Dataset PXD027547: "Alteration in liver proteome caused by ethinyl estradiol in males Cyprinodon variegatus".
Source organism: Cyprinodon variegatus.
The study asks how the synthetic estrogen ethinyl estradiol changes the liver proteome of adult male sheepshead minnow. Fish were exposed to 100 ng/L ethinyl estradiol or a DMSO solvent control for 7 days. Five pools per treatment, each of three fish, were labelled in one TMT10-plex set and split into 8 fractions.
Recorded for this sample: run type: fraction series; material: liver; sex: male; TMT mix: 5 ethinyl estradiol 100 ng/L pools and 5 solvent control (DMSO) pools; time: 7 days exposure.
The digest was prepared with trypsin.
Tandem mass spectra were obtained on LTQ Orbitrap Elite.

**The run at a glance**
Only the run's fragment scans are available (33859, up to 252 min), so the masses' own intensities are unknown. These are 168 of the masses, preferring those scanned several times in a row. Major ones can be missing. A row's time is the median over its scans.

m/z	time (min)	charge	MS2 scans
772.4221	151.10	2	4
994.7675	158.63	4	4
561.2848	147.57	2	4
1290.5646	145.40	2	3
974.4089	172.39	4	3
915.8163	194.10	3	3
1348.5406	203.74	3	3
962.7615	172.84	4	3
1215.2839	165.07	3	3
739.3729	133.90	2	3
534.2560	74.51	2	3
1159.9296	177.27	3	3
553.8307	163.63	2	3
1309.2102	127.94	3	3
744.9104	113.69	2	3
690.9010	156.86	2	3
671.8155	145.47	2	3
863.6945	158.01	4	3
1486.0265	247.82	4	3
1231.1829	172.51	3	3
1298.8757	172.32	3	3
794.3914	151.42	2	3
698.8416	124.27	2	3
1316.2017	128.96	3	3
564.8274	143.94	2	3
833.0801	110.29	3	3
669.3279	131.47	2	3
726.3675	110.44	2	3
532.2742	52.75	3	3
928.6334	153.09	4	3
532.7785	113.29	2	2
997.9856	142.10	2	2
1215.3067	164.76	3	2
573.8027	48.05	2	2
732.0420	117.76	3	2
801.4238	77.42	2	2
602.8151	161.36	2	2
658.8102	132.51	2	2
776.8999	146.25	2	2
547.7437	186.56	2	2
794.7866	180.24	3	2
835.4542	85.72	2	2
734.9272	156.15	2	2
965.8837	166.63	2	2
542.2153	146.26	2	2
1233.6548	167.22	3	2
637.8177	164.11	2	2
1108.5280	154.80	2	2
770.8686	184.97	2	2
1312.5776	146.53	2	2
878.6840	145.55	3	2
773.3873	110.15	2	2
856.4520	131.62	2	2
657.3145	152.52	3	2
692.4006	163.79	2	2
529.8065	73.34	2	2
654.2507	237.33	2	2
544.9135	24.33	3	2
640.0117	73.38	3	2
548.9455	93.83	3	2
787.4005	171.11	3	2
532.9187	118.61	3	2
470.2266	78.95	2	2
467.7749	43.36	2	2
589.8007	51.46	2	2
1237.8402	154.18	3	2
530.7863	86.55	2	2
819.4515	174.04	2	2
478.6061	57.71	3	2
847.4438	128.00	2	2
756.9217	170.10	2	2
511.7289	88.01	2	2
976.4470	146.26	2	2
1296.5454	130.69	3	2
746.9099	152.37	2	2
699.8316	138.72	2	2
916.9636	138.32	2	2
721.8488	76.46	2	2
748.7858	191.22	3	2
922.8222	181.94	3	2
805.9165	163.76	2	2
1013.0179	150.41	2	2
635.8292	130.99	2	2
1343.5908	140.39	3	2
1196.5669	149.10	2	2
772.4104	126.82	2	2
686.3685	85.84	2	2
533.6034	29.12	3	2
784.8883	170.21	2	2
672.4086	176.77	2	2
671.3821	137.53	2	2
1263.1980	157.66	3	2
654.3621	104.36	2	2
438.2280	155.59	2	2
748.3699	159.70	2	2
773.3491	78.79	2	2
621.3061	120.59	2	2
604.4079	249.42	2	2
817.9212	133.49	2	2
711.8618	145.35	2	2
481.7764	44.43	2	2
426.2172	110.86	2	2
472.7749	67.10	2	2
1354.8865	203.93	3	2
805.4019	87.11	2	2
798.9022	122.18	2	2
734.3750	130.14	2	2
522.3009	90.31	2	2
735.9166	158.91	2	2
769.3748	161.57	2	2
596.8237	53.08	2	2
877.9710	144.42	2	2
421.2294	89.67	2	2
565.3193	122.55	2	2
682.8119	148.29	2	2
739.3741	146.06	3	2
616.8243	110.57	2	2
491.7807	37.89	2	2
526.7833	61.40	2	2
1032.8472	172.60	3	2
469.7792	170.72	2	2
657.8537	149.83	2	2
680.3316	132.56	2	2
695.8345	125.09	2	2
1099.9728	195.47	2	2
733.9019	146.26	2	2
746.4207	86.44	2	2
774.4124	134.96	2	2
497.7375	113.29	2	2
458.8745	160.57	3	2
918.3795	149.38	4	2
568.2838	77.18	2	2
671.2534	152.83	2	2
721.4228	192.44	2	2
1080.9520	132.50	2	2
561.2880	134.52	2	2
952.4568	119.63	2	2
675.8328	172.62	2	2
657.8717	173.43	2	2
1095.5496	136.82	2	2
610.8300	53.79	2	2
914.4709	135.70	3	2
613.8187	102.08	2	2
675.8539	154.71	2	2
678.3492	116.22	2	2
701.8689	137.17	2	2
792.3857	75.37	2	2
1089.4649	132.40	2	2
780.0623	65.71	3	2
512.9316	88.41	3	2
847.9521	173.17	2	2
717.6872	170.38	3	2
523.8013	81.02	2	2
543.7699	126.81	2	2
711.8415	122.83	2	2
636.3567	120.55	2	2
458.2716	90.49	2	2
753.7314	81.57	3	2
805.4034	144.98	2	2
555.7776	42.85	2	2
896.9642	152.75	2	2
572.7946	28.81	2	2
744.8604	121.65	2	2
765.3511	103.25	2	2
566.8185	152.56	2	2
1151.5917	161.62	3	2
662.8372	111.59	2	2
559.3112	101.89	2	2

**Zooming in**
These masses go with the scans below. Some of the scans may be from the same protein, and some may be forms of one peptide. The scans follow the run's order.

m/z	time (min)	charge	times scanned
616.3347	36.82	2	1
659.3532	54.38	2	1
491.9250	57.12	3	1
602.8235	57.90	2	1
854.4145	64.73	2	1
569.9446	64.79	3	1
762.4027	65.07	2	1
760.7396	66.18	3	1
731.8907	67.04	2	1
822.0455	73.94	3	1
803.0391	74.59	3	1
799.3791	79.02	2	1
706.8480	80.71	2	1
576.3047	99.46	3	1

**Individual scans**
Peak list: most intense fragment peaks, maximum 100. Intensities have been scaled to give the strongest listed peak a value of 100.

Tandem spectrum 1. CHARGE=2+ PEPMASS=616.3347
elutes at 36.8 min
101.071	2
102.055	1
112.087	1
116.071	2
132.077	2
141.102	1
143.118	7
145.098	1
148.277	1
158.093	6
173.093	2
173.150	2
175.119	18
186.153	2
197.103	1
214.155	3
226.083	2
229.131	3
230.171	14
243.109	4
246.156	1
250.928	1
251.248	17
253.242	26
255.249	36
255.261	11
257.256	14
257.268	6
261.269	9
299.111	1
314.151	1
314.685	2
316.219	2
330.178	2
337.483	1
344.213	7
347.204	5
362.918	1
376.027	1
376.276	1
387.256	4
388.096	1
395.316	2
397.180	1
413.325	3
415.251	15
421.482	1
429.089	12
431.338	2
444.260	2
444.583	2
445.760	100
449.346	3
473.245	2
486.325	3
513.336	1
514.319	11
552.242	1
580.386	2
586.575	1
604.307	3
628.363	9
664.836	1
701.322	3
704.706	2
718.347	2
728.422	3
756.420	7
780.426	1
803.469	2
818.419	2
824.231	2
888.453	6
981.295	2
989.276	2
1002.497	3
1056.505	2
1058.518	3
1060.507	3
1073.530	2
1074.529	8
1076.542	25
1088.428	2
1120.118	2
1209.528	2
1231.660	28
Annotation: 175.119 is y1 +R; 246.156 is y2 +A; 347.204 is y3 +T; 604.307 is y5 +QE; 718.347 is y6 +N; 888.453 is y8 +AV; 344.213 is b1 +(+229.16)-N; 415.251 is b2 +A; 514.319 is b3 +V; 628.363 is b4 +N; 756.420 is b5 +Q; 158.093 is y1-NH3; 229.131 is y2-NH3; 330.178 is y3-NH3; 701.322 is y6-NH3; 316.219 is a1; 387.256 is a2; 486.325 is a3; 728.422 is a5; 1231.660 is parent; 101.071 is imm. Q; 102.055 is imm. E; 112.087 is imm. R-NH3; 230.171 is tag ion
Possible identities:
1. (+229.16)-NAVNQETAR (98%)
From: Zgc:101569 (A0A3Q2C990)

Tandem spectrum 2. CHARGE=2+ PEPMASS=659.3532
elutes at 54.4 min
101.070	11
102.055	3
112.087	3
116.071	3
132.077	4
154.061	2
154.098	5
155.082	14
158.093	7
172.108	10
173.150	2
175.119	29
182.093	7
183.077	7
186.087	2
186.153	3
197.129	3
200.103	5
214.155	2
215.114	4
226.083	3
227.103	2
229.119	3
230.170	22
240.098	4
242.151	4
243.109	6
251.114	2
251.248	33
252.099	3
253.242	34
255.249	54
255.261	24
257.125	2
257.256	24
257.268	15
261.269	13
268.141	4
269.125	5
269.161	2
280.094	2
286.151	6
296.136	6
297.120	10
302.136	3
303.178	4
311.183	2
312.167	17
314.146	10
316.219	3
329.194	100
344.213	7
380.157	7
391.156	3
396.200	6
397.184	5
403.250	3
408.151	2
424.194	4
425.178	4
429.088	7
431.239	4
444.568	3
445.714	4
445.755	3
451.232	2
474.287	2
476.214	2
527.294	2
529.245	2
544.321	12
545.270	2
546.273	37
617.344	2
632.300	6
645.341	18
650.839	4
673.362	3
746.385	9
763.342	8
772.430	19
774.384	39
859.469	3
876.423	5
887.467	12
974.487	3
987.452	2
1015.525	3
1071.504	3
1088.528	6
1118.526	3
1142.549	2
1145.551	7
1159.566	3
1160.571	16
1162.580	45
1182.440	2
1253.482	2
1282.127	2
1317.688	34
Annotation: 175.119 is y1 +R; 303.178 is y2 +Q; 544.321 is y4 +LQ; 673.362 is y5 +E; 772.430 is y6 +V; 974.487 is y8 +SD; 344.213 is b1 +(+229.16)-N; 546.273 is b3 +SD; 645.341 is b4 +V; 774.384 is b5 +E; 887.467 is b6 +L; 1015.525 is b7 +Q; 158.093 is y1-NH3; 286.151 is y2-NH3; 527.294 is y4-NH3; 529.245 is b3-NH3; 316.219 is a1; 403.250 is a2; 617.344 is a4; 746.385 is a5; 859.469 is a6; 650.839 is parent-NH3++; 1317.688 is parent; 302.136 is int(SDV); 101.070 is imm. Q; 102.055 is imm. E; 112.087 is imm. R-NH3; 230.170 is tag ion
Possible identities:
1. (+229.16)-NSDVELQQR (99%)
From: AP-2 complex subunit alpha (A0A3Q2DQA5)

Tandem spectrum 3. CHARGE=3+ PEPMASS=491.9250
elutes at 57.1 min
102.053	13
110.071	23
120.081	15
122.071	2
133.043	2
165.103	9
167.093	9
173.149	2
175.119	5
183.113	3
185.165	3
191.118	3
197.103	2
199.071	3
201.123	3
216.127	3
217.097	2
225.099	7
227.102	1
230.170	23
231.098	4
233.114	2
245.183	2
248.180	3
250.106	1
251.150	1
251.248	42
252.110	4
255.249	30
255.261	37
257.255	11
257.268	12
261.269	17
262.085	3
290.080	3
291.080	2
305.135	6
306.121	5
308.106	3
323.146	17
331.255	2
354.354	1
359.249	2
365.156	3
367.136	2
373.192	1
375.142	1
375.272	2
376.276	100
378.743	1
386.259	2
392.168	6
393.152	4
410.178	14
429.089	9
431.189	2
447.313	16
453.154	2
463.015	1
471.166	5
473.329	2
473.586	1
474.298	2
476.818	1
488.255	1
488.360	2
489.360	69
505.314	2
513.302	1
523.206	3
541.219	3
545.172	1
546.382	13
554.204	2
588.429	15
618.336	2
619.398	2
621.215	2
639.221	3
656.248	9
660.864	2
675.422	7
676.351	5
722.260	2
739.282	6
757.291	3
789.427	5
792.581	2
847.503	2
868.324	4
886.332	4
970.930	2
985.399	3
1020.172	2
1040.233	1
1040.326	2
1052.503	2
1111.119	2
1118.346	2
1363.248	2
Annotation: 376.276 is y1 +K(+229.16); 489.360 is y2 +I; 245.183 is y2++; 588.429 is y3 +V; 323.146 is b3 +ANH; 410.178 is b4 +S; 541.219 is b5 +M; 656.248 is b6 +D; 757.291 is b7 +T; 886.332 is b8 +E; 985.399 is b9 +V; 359.249 is y1-NH3; 305.135 is b3-H2O; 306.121 is b3-NH3; 392.168 is b4-H2O; 393.152 is b4-NH3; 523.206 is b5-H2O; 639.221 is b6-NH3; 739.282 is b7-H2O; 868.324 is b8-H2O; 197.103 is int(HS-CO); 225.099 is int(HS); 231.098 is int(TE); 252.110 is int(NH); 471.166 is int(HSMD); 102.053 is imm. E; 110.071 is imm. H; 230.170 is tag ion
Possible identities:
1. ANHSMDTEVIK(+229.16) (99%)
From: AP-2 complex subunit alpha (A0A3Q2DQA5)

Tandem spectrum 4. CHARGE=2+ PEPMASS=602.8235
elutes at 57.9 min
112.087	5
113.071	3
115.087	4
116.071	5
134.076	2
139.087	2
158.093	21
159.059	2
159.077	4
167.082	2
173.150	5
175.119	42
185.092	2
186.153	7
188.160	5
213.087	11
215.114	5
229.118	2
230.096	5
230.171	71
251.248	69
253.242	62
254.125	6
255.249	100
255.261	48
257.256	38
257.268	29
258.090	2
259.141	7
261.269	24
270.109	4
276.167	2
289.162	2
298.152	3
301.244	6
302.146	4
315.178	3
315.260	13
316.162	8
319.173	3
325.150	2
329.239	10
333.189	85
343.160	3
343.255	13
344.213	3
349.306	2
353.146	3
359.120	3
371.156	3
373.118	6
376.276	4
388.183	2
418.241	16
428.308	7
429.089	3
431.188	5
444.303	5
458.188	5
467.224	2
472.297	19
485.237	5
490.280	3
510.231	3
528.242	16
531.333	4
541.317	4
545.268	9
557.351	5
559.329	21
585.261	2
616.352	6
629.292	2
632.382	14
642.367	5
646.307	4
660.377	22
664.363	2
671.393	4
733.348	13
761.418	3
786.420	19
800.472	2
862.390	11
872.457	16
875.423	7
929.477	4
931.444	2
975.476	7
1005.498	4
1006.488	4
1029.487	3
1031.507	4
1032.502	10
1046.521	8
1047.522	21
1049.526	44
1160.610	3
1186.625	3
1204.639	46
Annotation: 175.119 is y1 +R; 276.167 is y2 +T; 333.189 is y3 +G; 545.268 is y5 +PD; 733.348 is y7 +ST; 862.390 is y8 +E; 343.255 is b1 +(+229.16)-L; 472.297 is b2 +E; 559.329 is b3 +S; 660.377 is b4 +T; 872.457 is b6 +PD; 929.477 is b7 +G; 158.093 is y1-NH3; 259.141 is y2-NH3; 315.178 is y3-H2O; 316.162 is y3-NH3; 431.188 is y4-NH3; 528.242 is y5-NH3; 629.292 is y6-NH3; 541.317 is b3-H2O; 642.367 is b4-H2O; 315.260 is a1; 444.303 is a2; 531.333 is a3; 632.382 is a4; 1204.639 is parent; 270.109 is int(PDG); 371.156 is int(TPDG); 112.087 is imm. R-NH3; 230.171 is tag ion
Possible identities:
1. (+229.16)-LESTPDGTR (95%)
From: Ubiquitin-fold modifier-conjugating enzyme 1 (A0A3Q2EIE1)
Further peaks fit a co-eluting peptide: (+229.16)-VVENDVSGR (2+), giving 319.173 is y3; 418.241 is y4; 428.308 is b2; 557.351 is b3; 671.393 is b4; 786.420 is b5; 875.423 is y8

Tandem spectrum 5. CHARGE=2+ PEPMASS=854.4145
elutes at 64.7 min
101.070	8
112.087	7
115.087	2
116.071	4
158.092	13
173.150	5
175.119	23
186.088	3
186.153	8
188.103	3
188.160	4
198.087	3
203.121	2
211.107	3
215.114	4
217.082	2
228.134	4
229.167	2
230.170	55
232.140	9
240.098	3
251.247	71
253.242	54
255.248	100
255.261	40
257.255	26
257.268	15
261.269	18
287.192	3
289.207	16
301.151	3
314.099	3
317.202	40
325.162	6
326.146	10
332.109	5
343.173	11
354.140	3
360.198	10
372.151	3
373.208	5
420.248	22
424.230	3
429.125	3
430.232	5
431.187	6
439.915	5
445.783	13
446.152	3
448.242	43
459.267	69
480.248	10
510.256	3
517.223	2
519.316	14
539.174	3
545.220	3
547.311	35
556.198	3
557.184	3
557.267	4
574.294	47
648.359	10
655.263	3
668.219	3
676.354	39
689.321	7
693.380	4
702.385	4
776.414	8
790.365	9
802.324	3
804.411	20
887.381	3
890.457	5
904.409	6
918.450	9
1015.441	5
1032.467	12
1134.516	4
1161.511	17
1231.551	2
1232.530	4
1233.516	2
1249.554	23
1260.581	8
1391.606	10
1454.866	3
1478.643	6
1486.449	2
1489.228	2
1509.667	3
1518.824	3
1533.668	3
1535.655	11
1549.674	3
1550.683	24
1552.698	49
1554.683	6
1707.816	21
Annotation: 175.119 is y1 +R; 232.140 is y2 +G; 360.198 is y3 +Q; 459.267 is y4 +V; 574.294 is y5 +D; 689.321 is y6 +D; 790.365 is y7 +T; 904.409 is y8 +N; 1032.467 is y9 +Q; 1161.511 is y10 +E; 1260.581 is y11 +V; 317.202 is b1 +(+229.16)-S; 448.242 is b2 +M; 547.311 is b3 +V; 676.354 is b4 +E; 804.411 is b5 +Q; 918.450 is b6 +N; 1249.554 is b9 +TDD; 158.092 is y1-NH3; 215.114 is y2-NH3; 343.173 is y3-NH3; 557.267 is y5-NH3; 887.381 is y8-NH3; 1015.441 is y9-NH3; 430.232 is b2-H2O; 1231.551 is b9-H2O; 1232.530 is b9-NH3; 289.207 is a1; 420.248 is a2; 519.316 is a3; 648.359 is a4; 776.414 is a5; 890.457 is a6; 1707.816 is parent; 186.088 is int(QG); 217.082 is int(TD); 228.134 is int(VQ); 314.099 is int(TDD-H2O); 332.109 is int(TDD); 354.140 is int(EQN-H2O); 372.151 is int(EQN); 446.152 is int(NTDD); 101.070 is imm. Q; 112.087 is imm. R-NH3; 230.170 is tag ion
Possible identities:
1. (+229.16)-SMVEQNTDDVQGR (99%)
From: Apolipoprotein Eb (A0A3Q2DAB1)

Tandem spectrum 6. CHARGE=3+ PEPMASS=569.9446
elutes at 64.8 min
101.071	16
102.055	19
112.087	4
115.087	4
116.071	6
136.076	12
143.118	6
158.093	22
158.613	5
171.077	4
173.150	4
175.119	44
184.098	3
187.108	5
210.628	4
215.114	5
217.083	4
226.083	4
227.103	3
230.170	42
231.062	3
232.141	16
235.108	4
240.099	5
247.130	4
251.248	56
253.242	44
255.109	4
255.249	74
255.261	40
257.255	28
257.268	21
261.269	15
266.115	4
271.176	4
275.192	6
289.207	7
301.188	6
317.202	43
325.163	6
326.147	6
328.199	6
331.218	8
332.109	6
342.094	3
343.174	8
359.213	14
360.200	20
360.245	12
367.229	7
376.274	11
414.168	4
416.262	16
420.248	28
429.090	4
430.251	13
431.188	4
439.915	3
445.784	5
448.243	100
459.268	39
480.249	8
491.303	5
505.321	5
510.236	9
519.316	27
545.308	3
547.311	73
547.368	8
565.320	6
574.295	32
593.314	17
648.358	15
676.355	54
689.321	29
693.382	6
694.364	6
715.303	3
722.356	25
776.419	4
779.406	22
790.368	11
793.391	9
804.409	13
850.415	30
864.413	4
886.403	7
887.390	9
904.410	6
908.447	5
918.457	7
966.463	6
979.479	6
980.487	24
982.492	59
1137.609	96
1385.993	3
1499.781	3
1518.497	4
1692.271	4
The same neutral mass as scan 5, at another charge and at about the same time. The peaks in common include scan 5's y1, y2, y3, y4, y5, y6, y7 and y8.
Annotation: 175.119 is y1 +R; 232.141 is y2 +G; 360.200 is y3 +Q; 459.268 is y4 +V; 574.295 is y5 +D; 689.321 is y6 +D; 790.368 is y7 +T; 904.410 is y8 +N; 317.202 is b1 +(+229.16)-S; 448.243 is b2 +M; 547.311 is b3 +V; 676.355 is b4 +E; 804.409 is b5 +Q; 918.457 is b6 +N; 158.093 is y1-NH3; 215.114 is y2-NH3; 343.174 is y3-NH3; 886.403 is y8-H2O; 887.390 is y8-NH3; 289.207 is a1; 420.248 is a2; 519.316 is a3; 648.358 is a4; 776.419 is a5; 332.109 is int(TDD); 101.071 is imm. Q; 102.055 is imm. E; 112.087 is imm. R-NH3; 230.170 is tag ion
Possible identities:
1. (+229.16)-SMVEQNTDDVQGR (99%)
From: Apolipoprotein Eb (A0A3Q2DAB1)

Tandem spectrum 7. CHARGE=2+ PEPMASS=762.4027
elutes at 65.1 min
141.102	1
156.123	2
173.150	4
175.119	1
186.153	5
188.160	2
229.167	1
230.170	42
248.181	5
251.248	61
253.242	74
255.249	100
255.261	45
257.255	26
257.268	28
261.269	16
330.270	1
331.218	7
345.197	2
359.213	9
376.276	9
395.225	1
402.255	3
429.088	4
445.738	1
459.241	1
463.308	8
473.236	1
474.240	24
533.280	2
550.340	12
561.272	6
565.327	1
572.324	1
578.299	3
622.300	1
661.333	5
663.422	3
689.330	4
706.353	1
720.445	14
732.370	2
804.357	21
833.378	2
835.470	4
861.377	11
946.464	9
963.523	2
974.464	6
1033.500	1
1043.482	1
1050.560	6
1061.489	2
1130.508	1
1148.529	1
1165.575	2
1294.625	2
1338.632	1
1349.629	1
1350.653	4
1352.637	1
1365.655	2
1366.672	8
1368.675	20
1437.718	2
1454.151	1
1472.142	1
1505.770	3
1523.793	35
Annotation: 376.276 is y1 +K(+229.16); 463.308 is y2 +S; 550.340 is y3 +S; 663.422 is y4 +L; 720.445 is y5 +G; 835.470 is y6 +D; 963.523 is y7 +Q; 1050.560 is y8 +S; 359.213 is b1 +(+229.16)-E; 474.240 is b2 +D; 561.272 is b3 +S; 689.330 is b4 +Q; 804.357 is b5 +D; 861.377 is b6 +G; 974.464 is b7 +L; 1061.489 is b8 +S; 1148.529 is b9 +S; 1043.482 is b8-H2O; 1130.508 is b9-H2O; 331.218 is a1; 533.280 is a3; 661.333 is a4; 833.378 is a6; 946.464 is a7; 1033.500 is a8; 1523.793 is parent; 230.170 is tag ion
Possible identities:
1. (+229.16)-EDSQDGLSSK(+229.16) (99%)
From: Carcinoembryonic antigen-related cell adhesion molecule 5-like (A0A3Q2FIH0)

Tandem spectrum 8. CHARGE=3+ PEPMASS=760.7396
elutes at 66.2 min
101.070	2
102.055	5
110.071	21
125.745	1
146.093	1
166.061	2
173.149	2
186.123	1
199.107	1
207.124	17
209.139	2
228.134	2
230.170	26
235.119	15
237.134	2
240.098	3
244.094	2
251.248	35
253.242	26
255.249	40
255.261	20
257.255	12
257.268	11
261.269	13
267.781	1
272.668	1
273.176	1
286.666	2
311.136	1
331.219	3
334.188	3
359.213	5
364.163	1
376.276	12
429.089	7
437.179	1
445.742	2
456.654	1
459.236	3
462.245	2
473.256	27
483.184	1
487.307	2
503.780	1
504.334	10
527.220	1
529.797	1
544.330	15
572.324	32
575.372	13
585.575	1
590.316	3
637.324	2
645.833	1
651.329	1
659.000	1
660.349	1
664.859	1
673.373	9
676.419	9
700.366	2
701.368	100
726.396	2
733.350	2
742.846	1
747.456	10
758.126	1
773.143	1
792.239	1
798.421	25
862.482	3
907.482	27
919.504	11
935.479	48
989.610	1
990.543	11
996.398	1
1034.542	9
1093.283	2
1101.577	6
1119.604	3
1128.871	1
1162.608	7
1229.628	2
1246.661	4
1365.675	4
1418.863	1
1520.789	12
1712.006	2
Annotation: 376.276 is y1 +K(+229.16); 504.334 is y2 +Q; 575.372 is y3 +A; 676.419 is y4 +T; 747.456 is y5 +A; 862.482 is y6 +D; 919.504 is y7 +G; 990.543 is y8 +A; 1246.661 is y10 +QQ; 673.373 is y11++ +V; 359.213 is b1 +(+229.16)-E; 473.256 is b2 +N; 572.324 is b3 +V; 701.368 is b4 +E; 798.421 is b5 +P; 935.479 is b6 +H; 1034.542 is b7 +V; 1162.608 is b8 +Q; 645.833 is b9++ +Q; 487.307 is y2-NH3; 1101.577 is y9-NH3; 1229.628 is y10-NH3; 664.859 is y11-NH3++; 459.236 is b6-H2O++; 637.324 is b9-NH3++; 331.219 is a1; 544.330 is a3; 907.482 is a6; 207.124 is int(PH-CO); 209.139 is int(HV-CO); 228.134 is int(VQ); 235.119 is int(PH); 237.134 is int(HV); 244.094 is int(AGD); 334.188 is int(PHV); 364.163 is int(EPH); 462.245 is int(PHVQ); 101.070 is imm. Q; 102.055 is imm. E; 110.071 is imm. H; 230.170 is tag ion
Possible identities:
1. (+229.16)-ENVEPHVQQAGDATAQK(+229.16) (99%)
From: Apolipoprotein Eb (A0A3Q2DAB1)

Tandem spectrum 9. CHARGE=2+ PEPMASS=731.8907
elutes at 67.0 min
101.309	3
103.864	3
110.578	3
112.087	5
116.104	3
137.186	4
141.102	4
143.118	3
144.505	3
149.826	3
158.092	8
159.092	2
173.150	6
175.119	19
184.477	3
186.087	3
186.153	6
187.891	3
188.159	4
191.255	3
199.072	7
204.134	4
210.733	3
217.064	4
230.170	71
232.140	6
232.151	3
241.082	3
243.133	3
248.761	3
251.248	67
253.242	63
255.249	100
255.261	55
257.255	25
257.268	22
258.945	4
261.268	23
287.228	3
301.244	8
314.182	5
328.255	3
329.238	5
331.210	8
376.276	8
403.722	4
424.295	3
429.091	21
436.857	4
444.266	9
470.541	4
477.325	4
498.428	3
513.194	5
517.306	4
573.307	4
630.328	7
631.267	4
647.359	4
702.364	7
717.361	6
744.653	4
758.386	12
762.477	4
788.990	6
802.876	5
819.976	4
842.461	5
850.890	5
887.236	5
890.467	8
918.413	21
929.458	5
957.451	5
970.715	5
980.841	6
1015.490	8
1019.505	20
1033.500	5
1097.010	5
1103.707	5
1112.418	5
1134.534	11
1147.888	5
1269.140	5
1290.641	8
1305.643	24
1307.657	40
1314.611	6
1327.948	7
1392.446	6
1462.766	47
Annotation: 175.119 is y1 +R; 232.140 is y2 +G; 331.210 is y3 +V; 517.306 is y5 +SV; 890.467 is y9; 1019.505 is y10 +E; 1134.534 is y11 +D; 329.238 is b1 +(+229.16)-V; 444.266 is b2 +D; 573.307 is b3 +E; 630.328 is b4 +G; 758.386 is b5 +Q; 1033.500 is b8 +TSS; 158.092 is y1-NH3; 314.182 is y3-NH3; 1015.490 is b8-H2O; 301.244 is a1; 1462.766 is parent; 112.087 is imm. R-NH3; 230.170 is tag ion
Possible identities:
1. (+229.16)-VDEGQTSSVVGR (99%)
From: Chromosome 5 open reading frame 22 (A0A3Q2CBF8)

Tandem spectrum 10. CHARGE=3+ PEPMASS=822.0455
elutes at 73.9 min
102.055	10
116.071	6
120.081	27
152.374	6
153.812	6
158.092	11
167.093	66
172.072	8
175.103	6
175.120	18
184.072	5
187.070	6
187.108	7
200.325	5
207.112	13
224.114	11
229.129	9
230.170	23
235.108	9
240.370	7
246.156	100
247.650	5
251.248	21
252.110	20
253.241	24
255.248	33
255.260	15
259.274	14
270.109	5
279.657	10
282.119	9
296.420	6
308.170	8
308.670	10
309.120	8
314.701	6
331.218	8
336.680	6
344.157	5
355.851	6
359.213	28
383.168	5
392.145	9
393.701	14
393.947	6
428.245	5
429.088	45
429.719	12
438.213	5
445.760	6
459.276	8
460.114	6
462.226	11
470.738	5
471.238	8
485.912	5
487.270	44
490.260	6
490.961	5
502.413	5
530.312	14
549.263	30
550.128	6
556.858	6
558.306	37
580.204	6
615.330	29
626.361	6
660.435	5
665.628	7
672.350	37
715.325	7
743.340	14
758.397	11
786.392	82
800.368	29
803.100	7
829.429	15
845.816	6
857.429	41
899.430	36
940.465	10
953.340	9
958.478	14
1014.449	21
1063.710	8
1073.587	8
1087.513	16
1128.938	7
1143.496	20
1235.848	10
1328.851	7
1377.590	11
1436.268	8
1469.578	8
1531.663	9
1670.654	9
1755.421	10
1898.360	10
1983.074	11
Annotation: 175.120 is y1 +R; 246.156 is y2 +A; 462.226 is y4 +TD; 549.263 is y5 +S; 743.340 is y6 +H(+57.02); 800.368 is y7 +G; 899.430 is y8 +V; 1014.449 is y9 +D; 1143.496 is y10 +E; 1377.590 is y12 +SF; 359.213 is b1 +(+229.16)-E; 487.270 is b2 +Q; 558.306 is b3 +A; 615.330 is b4 +G; 672.350 is b5 +G; 786.392 is b6 +N; 857.429 is b7 +A; 958.478 is b8 +T; 1087.513 is b9 +E; 158.092 is y1-NH3; 229.129 is y2-NH3; 344.157 is y3-NH3; 940.465 is b8-H2O; 331.218 is a1; 459.276 is a2; 530.312 is a3; 758.397 is a6; 829.429 is a7; 172.072 is int(GN); 187.070 is int(DA); 207.112 is int(SF-CO); 224.114 is int(GH(+57.02)-CO); 235.108 is int(SF); 252.110 is int(GH(+57.02)); 282.119 is int(H(+57.02)S); 383.168 is int(H(+57.02)ST); 392.145 is int(FED); 102.055 is imm. E; 120.081 is imm. F; 230.170 is tag ion
Possible identities:
1. (+229.16)-EQAGGNATESFEDVGH(+57.02)STDAR (90%)
From: Cytochrome b5 (A0A3Q2CMW9)

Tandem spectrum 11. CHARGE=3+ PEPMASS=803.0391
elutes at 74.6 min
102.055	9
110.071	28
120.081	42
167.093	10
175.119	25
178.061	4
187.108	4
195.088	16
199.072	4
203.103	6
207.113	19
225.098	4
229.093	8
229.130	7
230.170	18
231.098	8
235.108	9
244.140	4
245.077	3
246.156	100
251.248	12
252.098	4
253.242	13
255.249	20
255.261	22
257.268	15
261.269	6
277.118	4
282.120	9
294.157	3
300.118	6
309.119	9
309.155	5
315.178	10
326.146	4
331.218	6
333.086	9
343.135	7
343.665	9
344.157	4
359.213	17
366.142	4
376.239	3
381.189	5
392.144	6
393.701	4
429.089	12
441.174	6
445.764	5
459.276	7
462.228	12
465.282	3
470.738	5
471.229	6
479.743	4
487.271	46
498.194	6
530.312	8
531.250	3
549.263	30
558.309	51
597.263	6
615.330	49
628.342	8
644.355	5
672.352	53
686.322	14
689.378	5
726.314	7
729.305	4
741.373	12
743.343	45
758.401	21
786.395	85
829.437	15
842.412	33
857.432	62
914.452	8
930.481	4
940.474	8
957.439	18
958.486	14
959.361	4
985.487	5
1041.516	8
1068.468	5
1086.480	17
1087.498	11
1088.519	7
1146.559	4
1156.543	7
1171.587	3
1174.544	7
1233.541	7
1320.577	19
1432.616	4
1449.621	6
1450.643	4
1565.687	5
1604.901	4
Against scan 10, the neutral mass is about 57.02 Da lighter. Recurring here: scan 10's b5, b6, b7, b8, y1, y2, y4 and y5. Shifted by that mass: scan 10's y6 to 686.322, y7 to 743.343, y8 to 842.412, y9 to 957.439, y10 to 1086.480.
Annotation: 175.119 is y1 +R; 246.156 is y2 +A; 462.228 is y4 +TD; 549.263 is y5 +S; 686.322 is y6 +H; 343.665 is y6++; 743.343 is y7 +G; 842.412 is y8 +V; 957.439 is y9 +D; 1086.480 is y10 +E; 1233.541 is y11 +F; 1320.577 is y12 +S; 1449.621 is y13 +E; 359.213 is b1 +(+229.16)-E; 487.271 is b2 +Q; 558.309 is b3 +A; 615.330 is b4 +G; 672.352 is b5 +G; 786.395 is b6 +N; 857.432 is b7 +A; 958.486 is b8 +T; 1174.544 is b10 +ES; 1565.687 is b13 +FED; 229.130 is y2-NH3; 344.157 is y3-NH3; 531.250 is y5-H2O; 726.314 is y7-NH3; 1068.468 is y10-H2O; 940.474 is b8-H2O; 1156.543 is b10-H2O; 331.218 is a1; 459.276 is a2; 530.312 is a3; 644.355 is a5; 758.401 is a6; 829.437 is a7; 930.481 is a8; 1146.559 is a10; 167.093 is int(GH-CO); 195.088 is int(GH); 203.103 is int(TE-CO); 207.113 is int(SF-CO); 225.098 is int(HS); 229.093 is int(GGN); 231.098 is int(TE); 235.108 is int(SF); 245.077 is int(ED); 277.118 is int(FE); 282.120 is int(GHS); 294.157 is int(VGH); 326.146 is int(HST); 381.189 is int(VGHS); 392.144 is int(FED); 441.174 is int(HSTD); 102.055 is imm. E; 110.071 is imm. H; 120.081 is imm. F; 230.170 is tag ion
Possible identities:
1. (+229.16)-EQAGGNATESFEDVGHSTDAR (99%)
From: Cytochrome b5 (A0A3Q2CMW9)

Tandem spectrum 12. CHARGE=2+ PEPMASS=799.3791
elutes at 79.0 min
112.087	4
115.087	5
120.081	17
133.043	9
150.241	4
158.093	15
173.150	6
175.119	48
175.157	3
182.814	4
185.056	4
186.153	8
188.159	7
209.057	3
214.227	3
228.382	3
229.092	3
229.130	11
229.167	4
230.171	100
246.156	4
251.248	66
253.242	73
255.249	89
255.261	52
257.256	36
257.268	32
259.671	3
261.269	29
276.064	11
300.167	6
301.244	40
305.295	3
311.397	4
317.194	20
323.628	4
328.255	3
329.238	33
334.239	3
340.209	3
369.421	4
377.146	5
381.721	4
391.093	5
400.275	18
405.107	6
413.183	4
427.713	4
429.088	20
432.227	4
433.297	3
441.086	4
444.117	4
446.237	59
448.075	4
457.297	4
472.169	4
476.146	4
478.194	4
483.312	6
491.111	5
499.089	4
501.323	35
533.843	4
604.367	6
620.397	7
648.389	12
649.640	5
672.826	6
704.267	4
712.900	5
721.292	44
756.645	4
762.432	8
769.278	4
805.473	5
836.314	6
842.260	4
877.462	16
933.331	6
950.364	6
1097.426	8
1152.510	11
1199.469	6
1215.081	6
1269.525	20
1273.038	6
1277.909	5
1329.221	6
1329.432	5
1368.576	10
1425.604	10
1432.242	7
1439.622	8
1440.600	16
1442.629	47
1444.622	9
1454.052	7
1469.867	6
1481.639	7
Annotation: 175.119 is y1 +R; 246.156 is y2 +A; 317.194 is y3 +A; 446.237 is y4 +E; 721.292 is y6 +C(+57.02)D; 836.314 is y7 +D; 950.364 is y8 +N; 1097.426 is y9 +F; 1269.525 is y11 +AT; 329.238 is b1 +(+229.16)-V; 400.275 is b2 +A; 501.323 is b3 +T; 648.389 is b4 +F; 762.432 is b5 +N; 877.462 is b6 +D; 1152.510 is b8 +C(+57.02)D; 158.093 is y1-NH3; 229.130 is y2-NH3; 300.167 is y3-NH3; 704.267 is y6-NH3; 933.331 is y8-NH3; 483.312 is b3-H2O; 301.244 is a1; 620.397 is a4; 377.146 is int(FND); 391.093 is int(DC(+57.02)D); 405.107 is int(C(+57.02)DE); 476.146 is int(C(+57.02)DEA); 478.194 is int(TFND); 112.087 is imm. R-NH3; 120.081 is imm. F; 133.043 is imm. C(cam); 230.171 is tag ion
Possible identities:
1. (+229.16)-VATFNDC(+57.02)DEAAR (99%)
From: Dolichol-phosphate mannosyltransferase subunit 3 (A0A3Q2D810)

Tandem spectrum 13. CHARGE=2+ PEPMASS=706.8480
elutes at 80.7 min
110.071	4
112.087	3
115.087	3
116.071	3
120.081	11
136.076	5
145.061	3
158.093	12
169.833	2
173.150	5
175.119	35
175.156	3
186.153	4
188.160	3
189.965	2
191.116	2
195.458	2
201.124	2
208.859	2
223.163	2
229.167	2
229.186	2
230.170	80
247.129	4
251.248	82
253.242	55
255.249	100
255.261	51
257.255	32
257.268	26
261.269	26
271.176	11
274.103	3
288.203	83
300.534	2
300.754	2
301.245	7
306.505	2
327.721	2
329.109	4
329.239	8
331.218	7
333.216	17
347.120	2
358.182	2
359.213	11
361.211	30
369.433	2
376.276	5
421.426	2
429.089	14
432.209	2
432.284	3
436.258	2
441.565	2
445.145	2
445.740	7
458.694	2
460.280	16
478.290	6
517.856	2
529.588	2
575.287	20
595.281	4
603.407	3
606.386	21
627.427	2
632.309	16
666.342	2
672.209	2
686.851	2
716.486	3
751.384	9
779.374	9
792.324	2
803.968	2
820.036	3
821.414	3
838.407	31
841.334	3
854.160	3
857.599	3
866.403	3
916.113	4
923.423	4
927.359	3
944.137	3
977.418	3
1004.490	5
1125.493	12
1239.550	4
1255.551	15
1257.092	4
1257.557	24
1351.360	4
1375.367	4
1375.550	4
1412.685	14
Annotation: 175.119 is y1 +R; 288.203 is y2 +L; 838.407 is y8; 359.213 is b1 +(+229.16)-E; 575.287 is b3 +TD; 632.309 is b4 +G; 779.374 is b5 +F; 866.403 is b6 +S; 923.423 is b7 +G; 1125.493 is b9 +SD; 158.093 is y1-NH3; 271.176 is y2-NH3; 331.218 is a1; 751.384 is a5; 1412.685 is parent; 274.103 is int(TDG); 347.120 is int(SGSD); 112.087 is imm. R-NH3; 120.081 is imm. F; 230.170 is tag ion
Possible identities:
1. (+229.16)-ETDGFSGSDLR (99%)
From: Outer mitochondrial transmembrane helix translocase (A0A3Q2CDI3)

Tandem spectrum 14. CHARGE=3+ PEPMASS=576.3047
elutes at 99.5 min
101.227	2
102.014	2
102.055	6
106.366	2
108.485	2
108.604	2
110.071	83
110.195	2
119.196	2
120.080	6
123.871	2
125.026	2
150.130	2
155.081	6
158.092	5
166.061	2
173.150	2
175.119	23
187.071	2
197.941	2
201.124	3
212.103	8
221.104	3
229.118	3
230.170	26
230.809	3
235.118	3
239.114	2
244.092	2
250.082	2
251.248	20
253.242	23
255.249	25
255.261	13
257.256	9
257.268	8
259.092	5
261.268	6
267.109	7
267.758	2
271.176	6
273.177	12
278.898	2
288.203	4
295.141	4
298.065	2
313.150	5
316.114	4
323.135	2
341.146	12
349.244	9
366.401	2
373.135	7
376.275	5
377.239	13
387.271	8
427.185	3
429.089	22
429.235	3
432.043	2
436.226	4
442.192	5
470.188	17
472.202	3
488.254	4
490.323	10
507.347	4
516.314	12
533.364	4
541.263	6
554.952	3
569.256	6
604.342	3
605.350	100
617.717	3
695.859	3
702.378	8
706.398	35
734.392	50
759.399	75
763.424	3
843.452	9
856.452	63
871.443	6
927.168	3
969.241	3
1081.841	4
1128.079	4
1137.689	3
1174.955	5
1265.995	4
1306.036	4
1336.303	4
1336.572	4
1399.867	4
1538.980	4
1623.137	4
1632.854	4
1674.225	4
Annotation: 175.119 is y1 +R; 288.203 is y2 +L; 387.271 is y3 +V; 516.314 is y4 +E; 702.378 is y6 +GE; 759.399 is y7 +G; 856.452 is y8 +P; 377.239 is b1 +(+229.16)-F; 490.323 is b2 +L; 605.350 is b3 +D; 734.392 is b4 +E; 871.443 is b5 +H; 436.226 is b5++; 158.092 is y1-NH3; 271.176 is y2-NH3; 488.254 is y9-H2O++; 349.244 is a1; 706.398 is a4; 843.452 is a5; 155.081 is int(PG); 187.071 is int(GE); 201.124 is int(LD-CO); 212.103 is int(PGG); 229.118 is int(LD); 235.118 is int(HP); 239.114 is int(EH-CO); 244.092 is int(GGE); 259.092 is int(EE); 267.109 is int(EH); 316.114 is int(GEE); 341.146 is int(PGGE); 373.135 is int(GGEE); 470.188 is int(PGGEE); 569.256 is int(PGGEEV); 102.055 is imm. E; 110.071 is imm. H; 120.080 is imm. F; 230.170 is tag ion
Possible identities:
1. (+229.16)-FLDEHPGGEEVLR (99%)
From: Cytochrome b5 (A0A3Q2CMW9)

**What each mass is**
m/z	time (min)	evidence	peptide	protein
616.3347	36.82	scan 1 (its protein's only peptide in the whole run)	(+229.16)-NAVNQETAR	Zgc:101569 (A0A3Q2C990) (rests on one peptide)
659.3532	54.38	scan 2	(+229.16)-NSDVELQQR	AP-2 complex subunit alpha (A0A3Q2DQA5)
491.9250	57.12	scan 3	ANHSMDTEVIK(+229.16)	AP-2 complex subunit alpha (A0A3Q2DQA5)
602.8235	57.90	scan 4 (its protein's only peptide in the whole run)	(+229.16)-LESTPDGTR	Ubiquitin-fold modifier-conjugating enzyme 1 (A0A3Q2EIE1) (rests on one peptide)
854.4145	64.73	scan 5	(+229.16)-SMVEQNTDDVQGR	Apolipoprotein Eb (A0A3Q2DAB1)
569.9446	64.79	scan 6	(+229.16)-SMVEQNTDDVQGR	Apolipoprotein Eb (A0A3Q2DAB1)
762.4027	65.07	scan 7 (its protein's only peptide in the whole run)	(+229.16)-EDSQDGLSSK(+229.16)	Carcinoembryonic antigen-related cell adhesion molecule 5-like (A0A3Q2FIH0) (rests on one peptide)
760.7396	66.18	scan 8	(+229.16)-ENVEPHVQQAGDATAQK(+229.16)	Apolipoprotein Eb (A0A3Q2DAB1)
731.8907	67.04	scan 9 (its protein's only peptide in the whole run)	(+229.16)-VDEGQTSSVVGR	Chromosome 5 open reading frame 22 (A0A3Q2CBF8) (rests on one peptide)
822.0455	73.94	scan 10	(+229.16)-EQAGGNATESFEDVGH(+57.02)STDAR	Cytochrome b5 (A0A3Q2CMW9)
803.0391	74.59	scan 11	(+229.16)-EQAGGNATESFEDVGHSTDAR	Cytochrome b5 (A0A3Q2CMW9)
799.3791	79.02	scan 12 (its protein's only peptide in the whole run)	(+229.16)-VATFNDC(+57.02)DEAAR	Dolichol-phosphate mannosyltransferase subunit 3 (A0A3Q2D810) (rests on one peptide)
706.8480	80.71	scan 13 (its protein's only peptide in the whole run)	(+229.16)-ETDGFSGSDLR	Outer mitochondrial transmembrane helix translocase (A0A3Q2CDI3) (rests on one peptide)
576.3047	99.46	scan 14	(+229.16)-FLDEHPGGEEVLR	Cytochrome b5 (A0A3Q2CMW9)

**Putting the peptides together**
- Scans 2 and 3: 2 peptides of AP-2 complex subunit alpha (A0A3Q2DQA5). These scans cover residues 571-579 and 880-890 of its 948 residues.
- Scans 5, 6 and 8: 2 peptides of Apolipoprotein Eb (A0A3Q2DAB1). These scans cover residues 199-211 and 254-270 of its 335 residues.
- Scans 10, 11 and 14: 2 peptides of Cytochrome b5 (A0A3Q2CMW9). These scans cover residues 43-76 of its 137 residues.